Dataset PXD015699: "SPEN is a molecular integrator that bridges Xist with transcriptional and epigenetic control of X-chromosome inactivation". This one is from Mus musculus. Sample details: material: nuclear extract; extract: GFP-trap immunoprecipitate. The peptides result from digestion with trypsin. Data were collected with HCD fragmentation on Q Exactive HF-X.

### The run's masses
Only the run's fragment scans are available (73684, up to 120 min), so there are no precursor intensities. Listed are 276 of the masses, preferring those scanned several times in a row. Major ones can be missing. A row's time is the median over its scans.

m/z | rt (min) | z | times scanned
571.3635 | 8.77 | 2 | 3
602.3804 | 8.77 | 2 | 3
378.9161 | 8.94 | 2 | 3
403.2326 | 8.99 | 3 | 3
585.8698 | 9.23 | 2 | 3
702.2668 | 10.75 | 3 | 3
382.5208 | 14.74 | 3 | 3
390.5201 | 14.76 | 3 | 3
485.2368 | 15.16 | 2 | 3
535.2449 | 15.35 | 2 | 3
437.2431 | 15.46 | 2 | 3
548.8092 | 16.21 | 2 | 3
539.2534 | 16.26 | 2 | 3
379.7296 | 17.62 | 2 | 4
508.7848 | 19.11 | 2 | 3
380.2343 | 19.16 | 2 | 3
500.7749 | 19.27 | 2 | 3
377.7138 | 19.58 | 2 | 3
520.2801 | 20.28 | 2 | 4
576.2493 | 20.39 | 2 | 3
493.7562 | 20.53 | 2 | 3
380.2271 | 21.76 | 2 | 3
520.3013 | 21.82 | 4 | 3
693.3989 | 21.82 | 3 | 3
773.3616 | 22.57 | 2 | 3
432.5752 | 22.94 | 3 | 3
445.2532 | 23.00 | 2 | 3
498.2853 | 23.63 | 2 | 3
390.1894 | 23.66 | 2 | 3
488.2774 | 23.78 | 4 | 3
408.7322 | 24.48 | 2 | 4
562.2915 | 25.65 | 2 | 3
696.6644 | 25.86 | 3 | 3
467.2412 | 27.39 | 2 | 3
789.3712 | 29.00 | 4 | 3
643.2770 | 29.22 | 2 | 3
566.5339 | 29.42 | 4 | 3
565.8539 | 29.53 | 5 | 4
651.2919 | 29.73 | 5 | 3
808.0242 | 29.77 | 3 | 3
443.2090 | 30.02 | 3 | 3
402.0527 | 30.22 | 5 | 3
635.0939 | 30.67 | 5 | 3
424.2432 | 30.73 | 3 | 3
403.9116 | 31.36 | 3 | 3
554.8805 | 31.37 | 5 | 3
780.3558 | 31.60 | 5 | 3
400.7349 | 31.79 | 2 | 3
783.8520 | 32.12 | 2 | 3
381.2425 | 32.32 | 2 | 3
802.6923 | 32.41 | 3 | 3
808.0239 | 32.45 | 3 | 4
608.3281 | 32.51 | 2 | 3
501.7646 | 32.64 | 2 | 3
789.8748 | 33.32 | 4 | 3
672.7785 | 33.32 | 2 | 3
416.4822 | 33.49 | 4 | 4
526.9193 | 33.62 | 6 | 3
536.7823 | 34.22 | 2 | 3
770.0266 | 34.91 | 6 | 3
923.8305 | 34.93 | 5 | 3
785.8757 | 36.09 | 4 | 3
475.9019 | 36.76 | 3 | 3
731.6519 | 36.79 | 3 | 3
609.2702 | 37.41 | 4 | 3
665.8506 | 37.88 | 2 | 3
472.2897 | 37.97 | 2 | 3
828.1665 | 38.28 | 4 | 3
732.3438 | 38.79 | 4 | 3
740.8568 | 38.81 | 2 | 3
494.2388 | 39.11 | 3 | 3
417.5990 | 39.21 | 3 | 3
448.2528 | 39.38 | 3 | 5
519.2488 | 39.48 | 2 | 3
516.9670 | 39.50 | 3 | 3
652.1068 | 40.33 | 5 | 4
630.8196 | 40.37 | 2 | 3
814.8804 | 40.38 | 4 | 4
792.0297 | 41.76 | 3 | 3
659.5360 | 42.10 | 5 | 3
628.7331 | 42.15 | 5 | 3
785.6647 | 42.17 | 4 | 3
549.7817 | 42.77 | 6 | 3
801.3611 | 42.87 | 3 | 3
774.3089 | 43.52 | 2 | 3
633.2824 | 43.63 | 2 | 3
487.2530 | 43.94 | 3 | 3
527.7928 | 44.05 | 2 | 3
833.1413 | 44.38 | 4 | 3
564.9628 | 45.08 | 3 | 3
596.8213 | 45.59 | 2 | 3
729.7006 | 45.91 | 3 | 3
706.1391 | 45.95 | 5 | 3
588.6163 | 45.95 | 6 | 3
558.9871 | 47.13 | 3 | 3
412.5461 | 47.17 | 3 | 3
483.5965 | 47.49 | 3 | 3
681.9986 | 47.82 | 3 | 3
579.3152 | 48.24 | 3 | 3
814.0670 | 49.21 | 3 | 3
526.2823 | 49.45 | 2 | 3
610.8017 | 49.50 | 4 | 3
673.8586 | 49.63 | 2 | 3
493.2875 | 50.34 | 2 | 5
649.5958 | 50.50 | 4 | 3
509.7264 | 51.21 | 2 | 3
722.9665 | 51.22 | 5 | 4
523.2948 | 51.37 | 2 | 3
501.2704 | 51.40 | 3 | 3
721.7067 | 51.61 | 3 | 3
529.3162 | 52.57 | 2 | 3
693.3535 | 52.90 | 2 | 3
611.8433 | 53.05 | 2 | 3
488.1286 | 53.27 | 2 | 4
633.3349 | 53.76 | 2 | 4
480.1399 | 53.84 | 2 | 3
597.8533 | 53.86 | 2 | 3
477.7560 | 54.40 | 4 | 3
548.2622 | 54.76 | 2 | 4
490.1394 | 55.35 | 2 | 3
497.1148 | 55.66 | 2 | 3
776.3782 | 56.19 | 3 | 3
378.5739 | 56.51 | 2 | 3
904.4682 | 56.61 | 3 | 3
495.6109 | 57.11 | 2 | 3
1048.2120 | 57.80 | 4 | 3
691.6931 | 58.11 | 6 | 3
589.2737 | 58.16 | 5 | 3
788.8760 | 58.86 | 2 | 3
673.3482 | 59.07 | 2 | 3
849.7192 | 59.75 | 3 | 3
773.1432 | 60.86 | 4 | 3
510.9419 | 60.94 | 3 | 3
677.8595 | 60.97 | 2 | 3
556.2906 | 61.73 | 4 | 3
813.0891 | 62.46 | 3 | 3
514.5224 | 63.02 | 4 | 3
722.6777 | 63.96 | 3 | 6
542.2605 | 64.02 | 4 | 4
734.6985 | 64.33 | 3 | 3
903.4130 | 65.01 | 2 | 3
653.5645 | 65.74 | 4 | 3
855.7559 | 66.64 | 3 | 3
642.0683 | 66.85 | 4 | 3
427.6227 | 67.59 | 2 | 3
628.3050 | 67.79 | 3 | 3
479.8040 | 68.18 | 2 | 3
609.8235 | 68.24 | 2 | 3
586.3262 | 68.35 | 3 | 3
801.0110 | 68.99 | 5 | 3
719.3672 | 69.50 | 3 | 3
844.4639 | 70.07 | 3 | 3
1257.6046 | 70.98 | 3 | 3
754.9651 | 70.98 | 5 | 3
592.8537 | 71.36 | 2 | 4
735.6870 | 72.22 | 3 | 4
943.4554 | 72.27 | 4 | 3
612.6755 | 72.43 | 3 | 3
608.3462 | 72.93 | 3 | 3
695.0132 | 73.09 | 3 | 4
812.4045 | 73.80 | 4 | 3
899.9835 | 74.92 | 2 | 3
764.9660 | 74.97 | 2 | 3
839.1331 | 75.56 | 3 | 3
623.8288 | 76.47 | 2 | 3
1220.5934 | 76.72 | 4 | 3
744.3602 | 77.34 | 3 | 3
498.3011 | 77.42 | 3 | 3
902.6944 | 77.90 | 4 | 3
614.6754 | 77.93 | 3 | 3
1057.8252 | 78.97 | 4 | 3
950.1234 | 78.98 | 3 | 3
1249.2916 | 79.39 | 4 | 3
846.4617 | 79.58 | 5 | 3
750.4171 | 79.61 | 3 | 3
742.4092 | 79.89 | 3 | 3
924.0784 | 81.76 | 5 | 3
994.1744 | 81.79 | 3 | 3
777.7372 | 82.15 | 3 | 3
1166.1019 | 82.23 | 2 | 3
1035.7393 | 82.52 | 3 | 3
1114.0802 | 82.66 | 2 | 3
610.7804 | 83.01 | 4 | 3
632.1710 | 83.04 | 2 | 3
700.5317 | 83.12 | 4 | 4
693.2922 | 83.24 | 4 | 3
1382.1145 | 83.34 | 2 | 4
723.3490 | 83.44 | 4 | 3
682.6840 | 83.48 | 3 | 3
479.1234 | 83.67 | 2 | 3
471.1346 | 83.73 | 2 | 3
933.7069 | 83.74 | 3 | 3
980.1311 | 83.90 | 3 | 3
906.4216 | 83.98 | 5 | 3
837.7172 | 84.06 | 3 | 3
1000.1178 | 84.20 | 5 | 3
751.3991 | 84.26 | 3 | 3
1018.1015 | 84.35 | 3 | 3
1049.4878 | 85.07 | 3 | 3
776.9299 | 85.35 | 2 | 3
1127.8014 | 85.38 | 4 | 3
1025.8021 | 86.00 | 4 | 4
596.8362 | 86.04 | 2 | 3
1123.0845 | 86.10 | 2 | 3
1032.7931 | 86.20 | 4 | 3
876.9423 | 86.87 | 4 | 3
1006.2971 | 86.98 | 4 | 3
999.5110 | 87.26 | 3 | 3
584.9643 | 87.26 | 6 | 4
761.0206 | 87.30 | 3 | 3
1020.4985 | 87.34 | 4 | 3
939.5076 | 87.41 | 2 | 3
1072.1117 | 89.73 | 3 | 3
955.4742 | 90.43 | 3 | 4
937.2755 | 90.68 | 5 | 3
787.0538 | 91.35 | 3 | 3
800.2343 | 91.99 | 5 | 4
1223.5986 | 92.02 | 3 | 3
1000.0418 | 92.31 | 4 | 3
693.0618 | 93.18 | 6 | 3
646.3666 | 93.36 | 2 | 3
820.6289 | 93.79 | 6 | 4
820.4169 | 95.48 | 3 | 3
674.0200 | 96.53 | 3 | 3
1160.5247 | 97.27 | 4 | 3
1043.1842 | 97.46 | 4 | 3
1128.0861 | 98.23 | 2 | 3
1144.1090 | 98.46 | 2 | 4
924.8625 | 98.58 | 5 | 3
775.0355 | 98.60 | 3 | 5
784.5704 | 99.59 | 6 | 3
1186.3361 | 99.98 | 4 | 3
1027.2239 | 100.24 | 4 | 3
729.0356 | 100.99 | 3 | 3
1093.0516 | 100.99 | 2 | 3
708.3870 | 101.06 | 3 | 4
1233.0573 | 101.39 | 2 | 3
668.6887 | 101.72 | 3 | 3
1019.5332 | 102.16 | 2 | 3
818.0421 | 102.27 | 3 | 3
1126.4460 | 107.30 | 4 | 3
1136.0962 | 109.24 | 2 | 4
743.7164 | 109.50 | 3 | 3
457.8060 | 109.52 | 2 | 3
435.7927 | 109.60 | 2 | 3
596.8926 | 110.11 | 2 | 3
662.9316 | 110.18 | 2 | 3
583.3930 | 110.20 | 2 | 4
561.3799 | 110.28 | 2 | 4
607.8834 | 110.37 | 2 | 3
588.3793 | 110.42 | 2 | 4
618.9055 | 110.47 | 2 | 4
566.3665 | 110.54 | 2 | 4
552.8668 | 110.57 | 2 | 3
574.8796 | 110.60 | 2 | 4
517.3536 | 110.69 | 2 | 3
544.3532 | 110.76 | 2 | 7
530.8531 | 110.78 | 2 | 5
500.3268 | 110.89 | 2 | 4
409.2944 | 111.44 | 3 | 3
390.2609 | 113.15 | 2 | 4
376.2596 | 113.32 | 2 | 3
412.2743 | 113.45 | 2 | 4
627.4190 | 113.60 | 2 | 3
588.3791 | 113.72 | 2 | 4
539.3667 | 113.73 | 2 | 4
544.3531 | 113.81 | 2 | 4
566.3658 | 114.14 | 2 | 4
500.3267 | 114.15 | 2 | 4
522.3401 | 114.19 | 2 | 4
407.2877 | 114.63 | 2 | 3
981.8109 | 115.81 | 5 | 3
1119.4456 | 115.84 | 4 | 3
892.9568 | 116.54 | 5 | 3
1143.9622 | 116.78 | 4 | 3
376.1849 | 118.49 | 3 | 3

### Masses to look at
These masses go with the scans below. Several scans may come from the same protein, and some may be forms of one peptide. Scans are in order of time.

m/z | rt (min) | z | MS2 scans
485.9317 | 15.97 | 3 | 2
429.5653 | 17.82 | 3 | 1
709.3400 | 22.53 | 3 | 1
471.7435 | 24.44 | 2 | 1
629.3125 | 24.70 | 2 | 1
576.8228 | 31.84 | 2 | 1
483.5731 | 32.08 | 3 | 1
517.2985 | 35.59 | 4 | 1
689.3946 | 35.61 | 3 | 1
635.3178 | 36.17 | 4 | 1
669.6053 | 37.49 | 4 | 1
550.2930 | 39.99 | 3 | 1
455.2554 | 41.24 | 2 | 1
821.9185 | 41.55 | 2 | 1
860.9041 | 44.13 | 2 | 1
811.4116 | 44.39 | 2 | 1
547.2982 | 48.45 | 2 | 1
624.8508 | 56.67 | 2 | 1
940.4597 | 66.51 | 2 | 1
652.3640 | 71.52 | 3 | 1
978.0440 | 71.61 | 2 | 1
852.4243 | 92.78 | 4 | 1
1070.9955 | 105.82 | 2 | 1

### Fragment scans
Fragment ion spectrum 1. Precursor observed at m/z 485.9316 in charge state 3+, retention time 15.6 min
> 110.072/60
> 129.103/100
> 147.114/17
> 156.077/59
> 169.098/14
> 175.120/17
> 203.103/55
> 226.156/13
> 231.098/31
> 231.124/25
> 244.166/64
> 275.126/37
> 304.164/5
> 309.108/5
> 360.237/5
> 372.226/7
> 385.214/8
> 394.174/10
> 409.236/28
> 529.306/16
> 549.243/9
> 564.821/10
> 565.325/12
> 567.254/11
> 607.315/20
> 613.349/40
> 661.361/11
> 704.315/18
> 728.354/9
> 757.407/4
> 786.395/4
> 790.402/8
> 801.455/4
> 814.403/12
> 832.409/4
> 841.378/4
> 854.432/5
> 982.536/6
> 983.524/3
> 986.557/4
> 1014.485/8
Assigned peaks:
y1-H2O	129.103
y2	244.166
a2	203.103
y13 2+	613.349
b2	231.098
y13 3+	409.236
y1	147.114
y11 2+	529.306
y2-H2O	226.156
y12 2+ isotope	565.325
y12 2+	564.821
y8	801.455
y10	986.557
Assignment: TEPAAGKETGAAKPK (very high)

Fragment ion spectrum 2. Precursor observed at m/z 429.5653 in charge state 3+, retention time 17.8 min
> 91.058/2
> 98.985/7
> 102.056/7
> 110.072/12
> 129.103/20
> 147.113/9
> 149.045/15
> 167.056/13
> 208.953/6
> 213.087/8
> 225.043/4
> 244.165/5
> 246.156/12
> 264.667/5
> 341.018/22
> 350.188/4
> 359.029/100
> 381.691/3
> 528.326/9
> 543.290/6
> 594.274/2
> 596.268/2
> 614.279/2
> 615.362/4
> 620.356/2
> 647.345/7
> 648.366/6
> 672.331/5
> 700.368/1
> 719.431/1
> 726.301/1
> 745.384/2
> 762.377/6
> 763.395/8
Assigned peaks:
y1-H2O	129.103
y1	147.113
y4	528.326
E immonium	102.056
b5	543.290
b6	672.331
y4 2+	264.667
y5	615.362
Assignment: SRADLESPQRK (high)

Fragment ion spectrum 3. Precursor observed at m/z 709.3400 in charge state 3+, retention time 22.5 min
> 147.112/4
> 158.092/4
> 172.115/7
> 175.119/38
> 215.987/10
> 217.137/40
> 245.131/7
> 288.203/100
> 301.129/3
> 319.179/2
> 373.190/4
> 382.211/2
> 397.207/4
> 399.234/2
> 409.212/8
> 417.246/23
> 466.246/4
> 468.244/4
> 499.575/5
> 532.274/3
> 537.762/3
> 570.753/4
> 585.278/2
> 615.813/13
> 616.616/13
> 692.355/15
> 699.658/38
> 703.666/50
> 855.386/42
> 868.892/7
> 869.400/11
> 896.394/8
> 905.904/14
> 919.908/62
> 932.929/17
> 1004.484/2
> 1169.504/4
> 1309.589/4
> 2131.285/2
Assigned peaks:
y2	288.203
b14 2+	919.908
precursor-NH3 3+	703.666
b13 2+	855.386
a2	217.137
y1	175.119
y3	417.246
y14-NH3 2+	932.929
y9 2+	615.813
y6 2+	409.212
b7	896.394
b2	245.131
y1-NH3	158.092
b3	373.190
b10	1309.589
y8 2+	537.762
y4	532.274
y13 3+	585.278
y3-H2O	399.234
Assignment: MIQQEHERQEREDELR (very high)

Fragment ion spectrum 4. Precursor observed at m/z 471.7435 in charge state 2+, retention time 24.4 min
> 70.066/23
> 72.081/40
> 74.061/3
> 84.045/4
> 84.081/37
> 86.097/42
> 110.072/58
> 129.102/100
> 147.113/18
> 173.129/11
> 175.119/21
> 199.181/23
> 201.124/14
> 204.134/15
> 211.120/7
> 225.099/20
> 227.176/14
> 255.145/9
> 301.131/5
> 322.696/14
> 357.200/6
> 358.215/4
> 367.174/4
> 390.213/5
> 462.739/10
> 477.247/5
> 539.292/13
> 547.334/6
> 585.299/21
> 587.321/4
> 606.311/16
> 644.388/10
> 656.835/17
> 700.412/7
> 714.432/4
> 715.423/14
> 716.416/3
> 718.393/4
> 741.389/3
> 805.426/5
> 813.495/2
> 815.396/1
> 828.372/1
Assigned peaks:
y1-H2O	129.102
H immonium	110.072
V immonium	72.081
K-NH3 immonium	84.081
b2	225.099
y1	147.113
y2	204.134
precursor-H2O 2+	462.739
y8	805.426
y4	477.247
y3	390.213
b4	367.174
y7	718.393
Assignment: HSAAVSWGK (very high)

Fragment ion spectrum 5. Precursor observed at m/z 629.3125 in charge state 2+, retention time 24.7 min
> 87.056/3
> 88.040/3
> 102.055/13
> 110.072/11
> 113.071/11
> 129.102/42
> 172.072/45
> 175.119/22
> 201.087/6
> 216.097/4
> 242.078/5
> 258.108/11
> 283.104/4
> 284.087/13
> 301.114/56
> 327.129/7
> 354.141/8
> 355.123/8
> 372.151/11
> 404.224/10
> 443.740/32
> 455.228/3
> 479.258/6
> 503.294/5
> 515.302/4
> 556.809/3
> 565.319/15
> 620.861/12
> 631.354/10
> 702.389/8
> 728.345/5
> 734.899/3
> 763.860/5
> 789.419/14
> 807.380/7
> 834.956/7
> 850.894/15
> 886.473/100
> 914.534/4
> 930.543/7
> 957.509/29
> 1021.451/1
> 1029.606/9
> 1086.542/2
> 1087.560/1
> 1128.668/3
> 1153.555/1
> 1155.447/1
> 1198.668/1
Assigned peaks:
y8	886.473
b3	301.114
b2	172.072
y8 2+	443.740
y9	957.509
y1	175.119
y7	789.419
E immonium	102.055
b3-NH3	284.087
b4	372.151
internal GEA	258.108
y3	404.224
y5	631.354
y6	702.389
b4-H2O	354.141
b4-NH3	355.123
y9 2+	479.258
internal EA	201.087
y4	503.294
b3-H2O	283.104
a1	87.056
Assignment: NGEAPSAQVTQR (very high)

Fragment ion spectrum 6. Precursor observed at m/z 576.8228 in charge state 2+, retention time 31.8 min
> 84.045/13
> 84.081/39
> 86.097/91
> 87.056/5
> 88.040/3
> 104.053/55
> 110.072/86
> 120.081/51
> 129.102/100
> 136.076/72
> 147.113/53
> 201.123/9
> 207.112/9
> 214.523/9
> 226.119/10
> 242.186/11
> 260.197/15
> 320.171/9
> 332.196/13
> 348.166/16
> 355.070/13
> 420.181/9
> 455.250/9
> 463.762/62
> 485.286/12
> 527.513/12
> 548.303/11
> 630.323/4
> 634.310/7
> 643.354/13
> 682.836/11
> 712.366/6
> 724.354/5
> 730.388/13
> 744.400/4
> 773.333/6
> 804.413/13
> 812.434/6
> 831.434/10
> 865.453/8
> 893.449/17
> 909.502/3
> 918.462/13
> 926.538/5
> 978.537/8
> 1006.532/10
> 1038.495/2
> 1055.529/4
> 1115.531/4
Assigned peaks:
y1-H2O	129.102
L/I immonium	86.097
Y immonium	136.076
y1	147.113
K-NH3 immonium	84.081
b8	893.449
y2	260.197
Q-NH3 immonium	84.045
b7	730.388
b6	643.354
y2-H2O	242.186
b9	1006.532
y8 2+	455.250
a8	865.453
a9	978.537
b7-H2O	712.366
y8	909.502
Assignment: SRSALQSYLK (very high)

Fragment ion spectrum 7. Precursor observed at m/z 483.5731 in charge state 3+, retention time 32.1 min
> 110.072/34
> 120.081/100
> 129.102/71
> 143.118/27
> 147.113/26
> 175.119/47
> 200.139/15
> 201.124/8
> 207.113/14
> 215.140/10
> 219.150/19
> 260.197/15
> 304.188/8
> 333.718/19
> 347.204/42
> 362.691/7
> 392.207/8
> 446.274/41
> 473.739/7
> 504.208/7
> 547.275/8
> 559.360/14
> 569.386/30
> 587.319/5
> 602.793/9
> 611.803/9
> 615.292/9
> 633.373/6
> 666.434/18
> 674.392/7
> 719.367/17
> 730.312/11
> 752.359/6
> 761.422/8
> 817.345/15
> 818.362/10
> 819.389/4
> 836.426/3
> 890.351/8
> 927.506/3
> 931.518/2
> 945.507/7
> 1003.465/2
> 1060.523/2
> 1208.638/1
Assigned peaks:
y1	175.119
y3	347.204
y4	446.274
y5	559.360
b8	890.351
y7	761.422
b4	504.208
y6	674.392
y9	945.507
y9-H2O	927.506
y10	1060.523
Assignment: MEKDPSSDLVATR (very high)

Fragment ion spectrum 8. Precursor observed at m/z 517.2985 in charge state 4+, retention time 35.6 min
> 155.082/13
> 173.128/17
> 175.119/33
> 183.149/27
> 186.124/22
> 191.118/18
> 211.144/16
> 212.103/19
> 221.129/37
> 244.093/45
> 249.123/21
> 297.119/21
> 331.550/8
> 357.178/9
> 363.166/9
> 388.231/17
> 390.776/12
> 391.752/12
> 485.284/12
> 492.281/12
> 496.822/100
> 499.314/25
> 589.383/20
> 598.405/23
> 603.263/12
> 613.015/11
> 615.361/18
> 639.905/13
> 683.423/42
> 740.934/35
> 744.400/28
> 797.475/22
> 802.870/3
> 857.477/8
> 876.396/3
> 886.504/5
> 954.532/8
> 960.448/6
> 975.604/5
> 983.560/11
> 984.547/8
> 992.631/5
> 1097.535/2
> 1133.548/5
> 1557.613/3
Assigned peaks:
y9 2+	496.822
internal DQ	244.093
y14 2+	740.934
y1	175.119
internal PL-CO	183.149
y4	499.314
internal GK	186.124
y15 2+	797.475
y11 2+	589.383
internal PL	211.144
y12 2+	639.905
y7 2+	391.752
y17 3+	613.015
internal DQL	357.178
y9 3+	331.550
y9-NH3	975.604
y9	992.631
Assignment: TKDQLDSTGKPLVALPARR (very high)

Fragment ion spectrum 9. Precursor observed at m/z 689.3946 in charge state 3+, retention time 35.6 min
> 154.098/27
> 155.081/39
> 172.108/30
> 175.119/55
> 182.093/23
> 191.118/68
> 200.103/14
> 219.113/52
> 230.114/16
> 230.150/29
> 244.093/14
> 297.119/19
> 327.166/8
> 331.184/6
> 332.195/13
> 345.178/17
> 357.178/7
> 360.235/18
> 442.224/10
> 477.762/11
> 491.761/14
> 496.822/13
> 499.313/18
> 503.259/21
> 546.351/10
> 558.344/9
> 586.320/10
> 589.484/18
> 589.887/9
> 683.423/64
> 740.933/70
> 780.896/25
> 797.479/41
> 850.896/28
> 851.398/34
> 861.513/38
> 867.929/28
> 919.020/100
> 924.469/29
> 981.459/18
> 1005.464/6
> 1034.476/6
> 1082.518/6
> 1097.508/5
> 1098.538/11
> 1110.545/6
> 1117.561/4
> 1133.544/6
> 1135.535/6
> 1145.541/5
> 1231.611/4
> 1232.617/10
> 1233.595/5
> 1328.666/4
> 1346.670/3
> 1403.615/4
Same neutral mass as scan 8, in a different charge state and at about the same time. Shared peaks include that scan's y1, y4, y9 2+, y14 2+ and y15 2+.
Assigned peaks:
y17 2+	919.020
y14 2+	740.933
y1	175.119
y15 2+	797.479
y16 2+	861.513
b2	230.150
y4	499.313
b3	345.178
y9 2+	496.822
b5	586.320
b3-H2O	327.166
internal DQL	357.178
Assignment: TKDQLDSTGKPLVALPARR (high)

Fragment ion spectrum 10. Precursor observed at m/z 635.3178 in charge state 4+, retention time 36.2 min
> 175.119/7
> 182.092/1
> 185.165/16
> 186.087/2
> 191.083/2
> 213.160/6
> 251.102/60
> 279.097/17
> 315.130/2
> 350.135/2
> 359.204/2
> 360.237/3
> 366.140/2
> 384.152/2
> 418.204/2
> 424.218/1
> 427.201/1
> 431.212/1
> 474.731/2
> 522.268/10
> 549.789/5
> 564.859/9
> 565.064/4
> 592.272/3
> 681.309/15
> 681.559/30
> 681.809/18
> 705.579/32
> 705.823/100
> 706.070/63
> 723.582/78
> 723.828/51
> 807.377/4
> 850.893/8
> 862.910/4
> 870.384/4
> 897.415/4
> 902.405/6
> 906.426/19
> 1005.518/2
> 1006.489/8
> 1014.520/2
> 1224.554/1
Assigned peaks:
y17 2+	906.426
a2	185.165
y19 2+	1006.489
b2	213.160
y17-H2O 2+	897.415
y16 2+	862.910
b10	1014.520
y11	1224.554
y8 2+	427.201
Assignment: LVEGQSISAETAKELEHNSSSHGK (high)

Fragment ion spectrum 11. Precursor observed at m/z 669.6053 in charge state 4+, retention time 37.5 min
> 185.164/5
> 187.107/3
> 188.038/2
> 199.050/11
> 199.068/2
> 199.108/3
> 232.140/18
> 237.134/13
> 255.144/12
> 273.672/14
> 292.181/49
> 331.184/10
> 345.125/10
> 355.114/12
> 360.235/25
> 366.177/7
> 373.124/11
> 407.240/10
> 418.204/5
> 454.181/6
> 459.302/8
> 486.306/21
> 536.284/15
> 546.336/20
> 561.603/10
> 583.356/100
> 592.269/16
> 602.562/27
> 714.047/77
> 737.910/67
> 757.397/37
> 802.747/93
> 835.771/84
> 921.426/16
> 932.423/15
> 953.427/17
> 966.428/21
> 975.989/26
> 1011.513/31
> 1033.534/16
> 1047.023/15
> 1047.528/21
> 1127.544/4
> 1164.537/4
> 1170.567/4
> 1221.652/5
Assigned peaks:
y5	583.356
y23 3+	802.747
y24 3+	835.771
y21 3+	714.047
y15 2+	737.910
y5 2+	292.181
b20 2+	1011.513
b19 2+	975.989
b21 2+ isotope	1047.528
y4	486.306
b5	536.284
b21 2+	1047.023
internal VH	237.134
y2-NH3	255.144
b4	407.240
internal VHE	366.177
y13	1221.652
internal PT	199.108
Assignment: AVVHEPREGPEPRPEGAAAAAPTLPR (high)

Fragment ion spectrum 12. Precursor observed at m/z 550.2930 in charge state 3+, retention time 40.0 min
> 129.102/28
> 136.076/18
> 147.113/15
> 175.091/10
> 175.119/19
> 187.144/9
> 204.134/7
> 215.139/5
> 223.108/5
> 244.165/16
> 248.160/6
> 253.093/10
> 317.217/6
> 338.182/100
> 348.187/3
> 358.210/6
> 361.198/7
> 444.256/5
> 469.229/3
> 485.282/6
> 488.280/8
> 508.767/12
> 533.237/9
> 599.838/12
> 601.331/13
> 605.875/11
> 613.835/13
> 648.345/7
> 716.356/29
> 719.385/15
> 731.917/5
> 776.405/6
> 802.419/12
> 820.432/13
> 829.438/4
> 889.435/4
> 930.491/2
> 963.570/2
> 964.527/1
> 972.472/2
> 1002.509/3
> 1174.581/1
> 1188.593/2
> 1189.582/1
Assigned peaks:
y7	716.356
y1-H2O	129.102
Y immonium	136.076
y2	244.165
y1	147.113
b6	719.385
y6	601.331
b7	820.432
b7-H2O	802.419
b5	648.345
y3	358.210
b4	485.282
y8	829.438
y9	930.491
b11-H2O	1174.581
Assignment: NRLTYATIDGSVNPK (very high)

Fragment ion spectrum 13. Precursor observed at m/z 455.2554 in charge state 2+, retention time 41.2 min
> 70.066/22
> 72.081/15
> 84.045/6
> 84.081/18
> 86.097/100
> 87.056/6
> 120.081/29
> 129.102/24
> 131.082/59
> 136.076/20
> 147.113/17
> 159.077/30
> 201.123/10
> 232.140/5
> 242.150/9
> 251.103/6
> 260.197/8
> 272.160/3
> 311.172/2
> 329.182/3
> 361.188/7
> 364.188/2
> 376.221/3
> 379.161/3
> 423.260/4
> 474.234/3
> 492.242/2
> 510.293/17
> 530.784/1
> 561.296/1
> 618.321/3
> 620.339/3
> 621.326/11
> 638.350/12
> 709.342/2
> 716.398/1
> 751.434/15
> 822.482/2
Assigned peaks:
L/I immonium	86.097
a2	131.082
b2	159.077
y1-H2O	129.102
Y immonium	136.076
K-NH3 immonium	84.081
y1	147.113
y4	510.293
y6	751.434
y5	638.350
y5-NH3	621.326
internal LQ	242.150
y2	260.197
internal SY	251.103
Q-NH3 immonium	84.045
y3	423.260
y5-H2O	620.339
internal LQS	329.182
internal QSY	379.161
b3	272.160
y6 2+	376.221
internal LQSY	492.242
internal LQS-H2O	311.172
internal SYL	364.188
Assignment: SALQSYLK (very high)

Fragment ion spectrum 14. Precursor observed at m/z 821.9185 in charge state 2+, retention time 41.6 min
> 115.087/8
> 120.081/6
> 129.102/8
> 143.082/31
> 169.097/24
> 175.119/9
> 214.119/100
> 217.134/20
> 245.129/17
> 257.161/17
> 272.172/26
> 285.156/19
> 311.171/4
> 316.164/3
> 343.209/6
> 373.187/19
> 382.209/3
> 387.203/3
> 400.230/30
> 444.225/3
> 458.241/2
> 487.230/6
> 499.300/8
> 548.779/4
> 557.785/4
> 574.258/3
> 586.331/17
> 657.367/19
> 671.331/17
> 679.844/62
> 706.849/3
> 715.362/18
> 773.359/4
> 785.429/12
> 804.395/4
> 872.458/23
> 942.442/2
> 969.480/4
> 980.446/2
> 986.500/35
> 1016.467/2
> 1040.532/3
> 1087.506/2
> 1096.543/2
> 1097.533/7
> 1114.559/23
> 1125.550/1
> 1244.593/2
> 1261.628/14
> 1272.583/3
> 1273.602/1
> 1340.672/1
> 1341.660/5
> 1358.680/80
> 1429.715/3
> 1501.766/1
Assigned peaks:
b3	214.119
y13	1358.680
y13 2+	679.844
y10	986.500
b2	143.082
y4	400.230
y2	272.172
internal AP	169.097
y9	872.458
y11	1114.559
internal PF-CO	217.134
y7	657.367
internal PFQ	373.187
b4	285.156
y14 2+	715.362
y6	586.331
y13-NH3 2+	671.331
internal PF	245.129
a4	257.161
y12	1261.628
y8	785.429
y1	175.119
y5	499.300
a2	115.087
y11-NH3	1097.533
internal PFQN	487.230
F immonium	120.081
y3	343.209
y13-NH3	1341.660
internal AAAP	311.171
y11-H2O 2+	548.779
y11 2+	557.785
y10-NH3	969.480
internal APFQ	444.225
b5	382.209
internal APF	316.164
internal AAPF	387.203
y14	1429.715
y14-NH3 2+	706.849
internal PFQNS	574.258
y11-H2O	1096.543
y12-NH3	1244.593
y13-H2O	1340.672
Assignment: AAAAPFQNSQASVGAPR (very high)

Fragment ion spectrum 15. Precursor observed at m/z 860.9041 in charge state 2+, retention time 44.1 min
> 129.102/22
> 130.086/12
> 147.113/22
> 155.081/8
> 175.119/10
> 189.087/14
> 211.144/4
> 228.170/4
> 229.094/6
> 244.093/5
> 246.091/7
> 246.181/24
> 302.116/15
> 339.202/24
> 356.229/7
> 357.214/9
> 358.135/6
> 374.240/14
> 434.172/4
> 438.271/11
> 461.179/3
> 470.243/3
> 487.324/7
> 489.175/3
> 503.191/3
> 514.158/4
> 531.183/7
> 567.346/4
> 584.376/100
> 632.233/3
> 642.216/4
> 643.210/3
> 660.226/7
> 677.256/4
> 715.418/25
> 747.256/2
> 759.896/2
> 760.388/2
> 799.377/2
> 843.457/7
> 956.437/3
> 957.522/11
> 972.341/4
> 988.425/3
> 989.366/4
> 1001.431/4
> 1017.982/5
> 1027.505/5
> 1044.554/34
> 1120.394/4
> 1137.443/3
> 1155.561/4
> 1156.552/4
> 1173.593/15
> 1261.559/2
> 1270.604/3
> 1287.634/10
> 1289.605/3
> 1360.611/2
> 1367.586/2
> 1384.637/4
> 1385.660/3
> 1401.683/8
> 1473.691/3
Assigned peaks:
y5	584.376
y9	1044.554
y6	715.418
internal PLQ	339.202
y2	246.181
y1-H2O	129.102
y1	147.113
y10	1173.593
b3-H2O	302.116
b2	189.087
y3	374.240
y1-NH3	130.086
y8	957.522
internal PLQV	438.271
y11	1287.634
y3-NH3	357.214
y12	1401.683
y3-H2O	356.229
internal MN	246.091
b5-NH3	531.183
y4	487.324
b6-NH3	660.226
internal NN	229.094
internal NNE	358.135
internal NE	244.093
b6	677.256
b4	434.172
y5-NH3	567.346
y2-H2O	228.170
internal PL	211.144
b9-NH3	989.366
b10-NH3	1120.394
internal QMPL	470.243
internal MNNE	489.175
internal SNQM	461.179
y11-NH3	1270.604
b7-NH3	747.256
Assignment: TSMNNESNQMPLQVK (very high)

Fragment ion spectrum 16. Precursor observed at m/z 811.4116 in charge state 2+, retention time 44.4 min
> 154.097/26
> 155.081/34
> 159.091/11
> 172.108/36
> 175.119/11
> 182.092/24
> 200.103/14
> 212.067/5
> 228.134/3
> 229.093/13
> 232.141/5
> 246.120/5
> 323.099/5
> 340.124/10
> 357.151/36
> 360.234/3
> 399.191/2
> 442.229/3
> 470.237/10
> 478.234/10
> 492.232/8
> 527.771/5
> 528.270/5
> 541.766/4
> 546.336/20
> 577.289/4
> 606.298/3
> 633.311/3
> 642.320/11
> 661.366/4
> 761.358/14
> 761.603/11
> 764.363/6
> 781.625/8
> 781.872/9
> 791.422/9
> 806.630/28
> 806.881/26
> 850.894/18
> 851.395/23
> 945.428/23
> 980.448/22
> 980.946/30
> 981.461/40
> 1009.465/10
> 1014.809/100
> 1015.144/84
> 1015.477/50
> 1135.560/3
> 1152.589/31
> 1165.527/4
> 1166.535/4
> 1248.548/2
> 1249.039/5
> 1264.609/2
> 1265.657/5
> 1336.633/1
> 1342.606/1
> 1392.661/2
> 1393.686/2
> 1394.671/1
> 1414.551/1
Assigned peaks:
b3	357.151
y10	1152.589
b2	229.093
b4	470.237
b3-NH3	340.124
y7	791.422
y11	1265.657
y9 2+	528.270
b2-NH3	212.067
y10-NH3	1135.560
Assignment: NNQLPTYTQSLQSK (high)

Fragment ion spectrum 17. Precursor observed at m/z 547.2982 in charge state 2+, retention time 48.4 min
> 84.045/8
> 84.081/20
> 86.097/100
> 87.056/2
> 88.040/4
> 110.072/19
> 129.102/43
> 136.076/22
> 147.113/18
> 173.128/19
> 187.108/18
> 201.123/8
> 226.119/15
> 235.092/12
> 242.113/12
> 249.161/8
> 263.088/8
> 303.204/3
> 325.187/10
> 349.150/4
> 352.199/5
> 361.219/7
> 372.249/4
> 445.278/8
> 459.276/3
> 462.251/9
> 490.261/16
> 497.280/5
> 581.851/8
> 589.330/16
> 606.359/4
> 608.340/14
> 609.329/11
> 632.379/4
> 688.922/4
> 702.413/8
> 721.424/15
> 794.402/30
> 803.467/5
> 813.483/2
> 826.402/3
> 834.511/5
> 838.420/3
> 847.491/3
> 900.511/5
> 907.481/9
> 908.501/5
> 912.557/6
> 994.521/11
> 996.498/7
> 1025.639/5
Assigned peaks:
L/I immonium	86.097
y1-H2O	129.102
y7	794.402
K-NH3 immonium	84.081
y1	147.113
b2	187.108
y5	609.329
y9	994.521
y8	907.481
y4	462.251
E-H2O immonium	84.045
Assignment: VSIGQFSEVK (very high)
Probably mixed in: KVPQVSTPTLVEVSR [z=3] - y3 361.219, y4 490.261, y5 589.330, y6 702.413, y7 803.467, y8 900.511

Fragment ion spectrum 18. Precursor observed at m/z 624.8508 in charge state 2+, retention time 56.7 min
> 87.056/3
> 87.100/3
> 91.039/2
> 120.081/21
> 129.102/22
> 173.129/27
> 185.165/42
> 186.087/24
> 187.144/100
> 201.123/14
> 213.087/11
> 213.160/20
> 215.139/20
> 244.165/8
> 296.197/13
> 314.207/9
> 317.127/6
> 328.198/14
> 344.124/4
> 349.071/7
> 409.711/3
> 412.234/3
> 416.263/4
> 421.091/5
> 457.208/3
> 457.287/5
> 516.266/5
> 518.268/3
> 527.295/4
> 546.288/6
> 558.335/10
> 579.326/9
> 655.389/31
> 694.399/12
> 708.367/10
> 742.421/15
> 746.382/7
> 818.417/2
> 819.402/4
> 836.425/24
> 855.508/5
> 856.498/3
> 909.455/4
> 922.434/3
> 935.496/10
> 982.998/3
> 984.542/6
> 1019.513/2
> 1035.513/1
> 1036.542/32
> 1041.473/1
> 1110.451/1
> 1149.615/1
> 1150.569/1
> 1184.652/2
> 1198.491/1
Assigned peaks:
a2	185.165
y8	1036.542
y6	836.425
b2	213.160
b3-H2O	296.197
y5	708.367
y7	935.496
b3	314.207
y4	579.326
y6-NH3	819.402
y3	416.263
y6-H2O 2+	409.711
y8-NH3	1019.513
y6-H2O	818.417
Assignment: VITVQEYLQR (very high)
Probably mixed in: TIANMFGSCEKETVELSPTGRPK [z=4] - b2 215.139, y2 244.165, y4 457.287, y5 558.335, y6 655.389, y7 742.421, y8 855.508, y9 984.542

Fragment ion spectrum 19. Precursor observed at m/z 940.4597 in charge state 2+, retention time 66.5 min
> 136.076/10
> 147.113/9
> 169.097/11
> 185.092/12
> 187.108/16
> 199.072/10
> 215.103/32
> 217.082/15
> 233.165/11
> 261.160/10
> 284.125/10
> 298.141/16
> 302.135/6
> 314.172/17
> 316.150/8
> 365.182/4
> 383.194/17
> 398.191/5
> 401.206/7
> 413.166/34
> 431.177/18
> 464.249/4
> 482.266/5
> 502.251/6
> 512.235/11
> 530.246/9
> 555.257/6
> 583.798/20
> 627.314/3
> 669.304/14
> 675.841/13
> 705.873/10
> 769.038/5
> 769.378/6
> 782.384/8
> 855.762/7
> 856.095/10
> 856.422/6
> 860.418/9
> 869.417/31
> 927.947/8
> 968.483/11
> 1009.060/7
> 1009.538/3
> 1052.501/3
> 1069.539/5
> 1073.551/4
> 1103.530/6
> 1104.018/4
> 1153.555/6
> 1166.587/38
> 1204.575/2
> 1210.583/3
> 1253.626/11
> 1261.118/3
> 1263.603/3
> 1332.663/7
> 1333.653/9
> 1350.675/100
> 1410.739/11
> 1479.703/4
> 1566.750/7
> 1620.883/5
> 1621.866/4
Assigned peaks:
y13	1350.675
y11	1166.587
b2	215.103
y8	869.417
y11 2+	583.798
internal DVSE	431.177
b4-H2O	383.194
b3	314.172
internal VSE-H2O	298.141
a2	187.108
internal SE	217.082
y6	669.304
y13 2+	675.841
internal PS	185.092
y12	1253.626
b5-H2O	512.235
y9	968.483
internal DVS-H2O	284.125
internal SE-H2O	199.072
y1	147.113
b5	530.246
y13-NH3	1333.653
y7	782.384
internal VSE	316.150
b4	401.206
y13-H2O	1332.663
y15	1566.750
y5	555.257
internal DVS	302.135
a5	502.251
y10	1069.539
y12 2+	627.314
y10-NH3	1052.501
Assignment: VDVSEPSPTVSLNGTCFK (very high)

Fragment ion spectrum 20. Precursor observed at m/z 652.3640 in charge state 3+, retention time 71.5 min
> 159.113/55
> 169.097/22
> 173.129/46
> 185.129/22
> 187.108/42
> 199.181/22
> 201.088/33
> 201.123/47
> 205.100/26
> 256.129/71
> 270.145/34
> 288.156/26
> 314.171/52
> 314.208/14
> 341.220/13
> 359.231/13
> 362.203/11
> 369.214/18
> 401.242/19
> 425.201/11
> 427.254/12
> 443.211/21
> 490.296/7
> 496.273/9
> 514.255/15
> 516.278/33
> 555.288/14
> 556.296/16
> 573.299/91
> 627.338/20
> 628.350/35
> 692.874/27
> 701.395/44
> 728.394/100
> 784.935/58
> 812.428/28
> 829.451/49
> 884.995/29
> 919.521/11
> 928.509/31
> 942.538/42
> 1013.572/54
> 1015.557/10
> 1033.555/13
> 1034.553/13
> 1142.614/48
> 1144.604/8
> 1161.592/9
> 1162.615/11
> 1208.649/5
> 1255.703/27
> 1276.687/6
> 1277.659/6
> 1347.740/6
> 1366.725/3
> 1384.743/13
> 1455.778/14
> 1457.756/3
Assigned peaks:
y14 2+	728.394
y6	573.299
b3-H2O	256.129
y15 2+	784.935
a2	159.113
internal LAE	314.171
y8	829.451
y11	1142.614
internal SL	201.123
internal SL-CO	173.129
y7	701.395
y9	942.538
b2	187.108
y12 2+	628.350
internal SSL-H2O	270.145
internal AE	201.088
y5	516.278
y18 2+	928.509
y17 2+	884.995
y8-NH3	812.428
y12	1255.703
y13 2+	692.874
internal SSL	288.156
internal LA	185.129
b2-H2O	169.097
internal AELE	443.211
internal SSLL	401.242
b4-H2O	369.214
internal SLL	314.208
y6-H2O	555.288
y14	1455.778
y13	1384.743
internal LLAE	427.254
y3	362.203
y13-H2O	1366.725
Assignment: VSSLLAELEAIQKGPGSQK (very high)

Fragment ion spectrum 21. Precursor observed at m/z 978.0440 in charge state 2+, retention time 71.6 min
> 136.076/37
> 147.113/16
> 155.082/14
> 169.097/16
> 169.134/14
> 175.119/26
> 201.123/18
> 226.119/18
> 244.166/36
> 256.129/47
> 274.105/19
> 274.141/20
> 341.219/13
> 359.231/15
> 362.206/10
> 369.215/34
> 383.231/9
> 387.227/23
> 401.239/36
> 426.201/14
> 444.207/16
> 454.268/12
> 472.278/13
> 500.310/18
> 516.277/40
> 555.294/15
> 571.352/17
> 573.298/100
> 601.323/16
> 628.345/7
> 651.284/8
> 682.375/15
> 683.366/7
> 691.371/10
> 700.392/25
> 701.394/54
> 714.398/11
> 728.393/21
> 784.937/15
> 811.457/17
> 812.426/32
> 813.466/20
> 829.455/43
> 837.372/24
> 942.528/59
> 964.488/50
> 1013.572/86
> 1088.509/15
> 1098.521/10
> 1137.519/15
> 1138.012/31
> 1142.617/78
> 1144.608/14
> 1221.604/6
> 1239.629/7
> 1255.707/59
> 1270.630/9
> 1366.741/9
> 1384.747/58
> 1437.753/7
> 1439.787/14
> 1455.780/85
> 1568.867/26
Same neutral mass as scan 20, at another charge and at about the same time. Recurring here: that scan's y8, y11, y12, y12 2+, y13, y14, y14 2+ and y15 2+.
Assigned peaks:
y6	573.298
y10	1013.572
y14	1455.780
y11	1142.617
b9	942.528
y12	1255.707
y13	1384.747
y7	701.394
b3-H2O	256.129
y8	829.455
y5	516.277
internal SSLL	401.239
b4-H2O	369.215
y8-NH3	812.426
y15	1568.867
b7	700.392
b4	387.227
y14 2+	728.393
b8	813.466
b3	274.141
b5	500.310
internal SL	201.123
y8-H2O	811.457
b6	571.352
y1	147.113
b2-H2O	169.097
a4	359.231
y6-H2O	555.294
y15 2+	784.937
b7-H2O	682.375
internal GP	155.082
b14	1439.787
y3	362.206
y13-H2O	1366.741
y12 2+	628.345
y14-H2O	1437.753
Assignment: VSSLLAELEAIQKGPGSQK (very high)

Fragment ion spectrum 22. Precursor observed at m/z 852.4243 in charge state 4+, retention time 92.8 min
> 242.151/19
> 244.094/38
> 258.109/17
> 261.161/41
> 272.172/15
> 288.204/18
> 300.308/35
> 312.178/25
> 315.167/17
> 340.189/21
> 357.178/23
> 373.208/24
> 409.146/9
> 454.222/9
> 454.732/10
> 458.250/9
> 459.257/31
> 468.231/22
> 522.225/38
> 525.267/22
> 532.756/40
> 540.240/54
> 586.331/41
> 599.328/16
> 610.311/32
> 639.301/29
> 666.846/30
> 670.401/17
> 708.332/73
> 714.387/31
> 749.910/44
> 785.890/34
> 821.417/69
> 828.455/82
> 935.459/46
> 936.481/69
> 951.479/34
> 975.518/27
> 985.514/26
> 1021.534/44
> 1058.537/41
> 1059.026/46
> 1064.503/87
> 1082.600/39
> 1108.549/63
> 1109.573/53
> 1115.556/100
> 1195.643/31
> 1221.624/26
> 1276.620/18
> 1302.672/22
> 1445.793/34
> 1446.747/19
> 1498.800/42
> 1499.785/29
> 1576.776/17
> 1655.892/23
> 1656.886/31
Assigned peaks:
y19 2+	1115.556
b10	1064.503
y14 2+	828.455
b7	708.332
b8	821.417
y16 2+	936.481
b5	540.240
b9	935.459
y18 2+	1058.537
b10 2+	532.756
y9	1082.600
internal NE	244.094
b5-H2O	522.225
y12-H2O 2+	714.387
y14 isotope	1656.886
internal INE	357.178
y14	1655.892
internal PAINE	525.267
b9 2+	468.231
internal EPI	340.189
internal QL	242.151
b4-H2O	409.146
Assignment: SDHSLPAINEINDESEPISYLHDQLSELLK (high)

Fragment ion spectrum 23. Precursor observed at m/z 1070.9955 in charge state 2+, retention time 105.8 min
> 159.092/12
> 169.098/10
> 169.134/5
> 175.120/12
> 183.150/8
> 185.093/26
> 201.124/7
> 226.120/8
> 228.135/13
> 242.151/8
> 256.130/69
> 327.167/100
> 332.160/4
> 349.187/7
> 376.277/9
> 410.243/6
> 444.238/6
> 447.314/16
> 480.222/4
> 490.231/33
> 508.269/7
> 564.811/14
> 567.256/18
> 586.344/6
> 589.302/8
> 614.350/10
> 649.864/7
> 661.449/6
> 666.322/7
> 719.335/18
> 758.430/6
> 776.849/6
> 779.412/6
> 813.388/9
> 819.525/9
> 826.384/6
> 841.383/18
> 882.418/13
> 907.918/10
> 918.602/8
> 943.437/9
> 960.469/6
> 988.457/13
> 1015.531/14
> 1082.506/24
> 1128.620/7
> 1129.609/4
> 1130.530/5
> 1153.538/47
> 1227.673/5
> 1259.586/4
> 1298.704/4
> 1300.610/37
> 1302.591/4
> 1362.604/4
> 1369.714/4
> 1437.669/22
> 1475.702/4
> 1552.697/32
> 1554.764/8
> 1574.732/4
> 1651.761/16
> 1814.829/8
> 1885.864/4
Assigned peaks:
b4	327.167
b3	256.130
y11	1153.538
y12	1300.610
b5	490.231
y14	1552.697
b2	185.093
y10	1082.506
y13	1437.669
y5	567.256
b8	841.383
y13 2+	719.335
y15	1651.761
y8	882.418
b9	988.457
a3	228.135
y1	175.120
y16 2+	907.918
a8	813.388
y17 2+	943.437
b6	589.302
y16	1814.829
y6	666.322
y3	349.187
y14 2+	776.849
y7	779.412
y15 2+	826.384
b11	1130.530
y4	480.222
y17	1885.864
y3-NH3	332.160
b12	1259.586
b15	1574.732
Assignment: [+42.0106]-AAAAYVDHFAAECLVSMSSR (very high)

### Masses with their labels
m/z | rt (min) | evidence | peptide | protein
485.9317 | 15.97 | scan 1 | TEPAAGKETGAAKPK | Clasrp
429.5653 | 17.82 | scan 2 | SRADLESPQRK | Klf13
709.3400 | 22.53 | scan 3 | MIQQEHERQEREDELR | Clasrp
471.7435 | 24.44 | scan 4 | HSAAVSWGK | Resf1
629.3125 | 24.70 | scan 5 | NGEAPSAQVTQR | Ttf2
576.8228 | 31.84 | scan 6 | SRSALQSYLK | Ttf2
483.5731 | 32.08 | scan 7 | MEKDPSSDLVATR | Ttf2
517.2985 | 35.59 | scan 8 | TKDQLDSTGKPLVALPARR | Ttf2
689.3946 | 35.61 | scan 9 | TKDQLDSTGKPLVALPARR | Ttf2
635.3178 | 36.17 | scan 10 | LVEGQSISAETAKELEHNSSSHGK | Resf1
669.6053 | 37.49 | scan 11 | AVVHEPREGPEPRPEGAAAAAPTLPR | Klf13
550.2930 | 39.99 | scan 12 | NRLTYATIDGSVNPK | Ttf2
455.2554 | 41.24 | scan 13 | SALQSYLK | Ttf2
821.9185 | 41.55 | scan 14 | AAAAPFQNSQASVGAPR | Ep400
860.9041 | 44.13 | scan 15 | TSMNNESNQMPLQVK | Resf1
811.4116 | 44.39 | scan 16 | NNQLPTYTQSLQSK | Resf1
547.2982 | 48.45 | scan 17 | VSIGQFSEVK | Resf1
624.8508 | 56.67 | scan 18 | VITVQEYLQR | Resf1
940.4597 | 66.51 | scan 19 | VDVSEPSPTVSLNGTCFK | Ttf2
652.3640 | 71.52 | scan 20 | VSSLLAELEAIQKGPGSQK | Ttf2
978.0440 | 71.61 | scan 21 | VSSLLAELEAIQKGPGSQK | Ttf2
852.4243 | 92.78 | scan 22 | SDHSLPAINEINDESEPISYLHDQLSELLK | Resf1
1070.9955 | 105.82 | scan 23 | [+42.0106]-AAAAYVDHFAAECLVSMSSR | Klf13

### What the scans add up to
- Scans 1 and 3: 2 peptides of CLK4-associating serine/arginine rich protein (Clasrp, Q8CFC7). These scans cover residues 551-565 and 595-610 of its 668 residues.
- Scans 2, 11 and 23: 3 peptides of Krueppel-like factor 13 (Klf13, Q9JJZ6). These scans cover residues 2-47 and 157-167 of its 289 residues.
- Scans 4, 10, 15, 16, 17, 18 and 22: 7 peptides of Retroelement silencing factor 1 (Resf1, Q5DTW7). These scans cover residues 239-252, 328-337, 799-828, 1231-1240, 1272-1304 and 1340-1354 of its 1521 residues.
- Scans 5, 6, 7, 8, 9, 12, 13, 19, 20 and 21: 8 peptides of Transcription termination factor 2 (Ttf2, Q5NC05). These scans cover residues 177-189, 281-292, 797-815, 838-847, 939-956, 969-987 and 1008-1022 of its 1138 residues.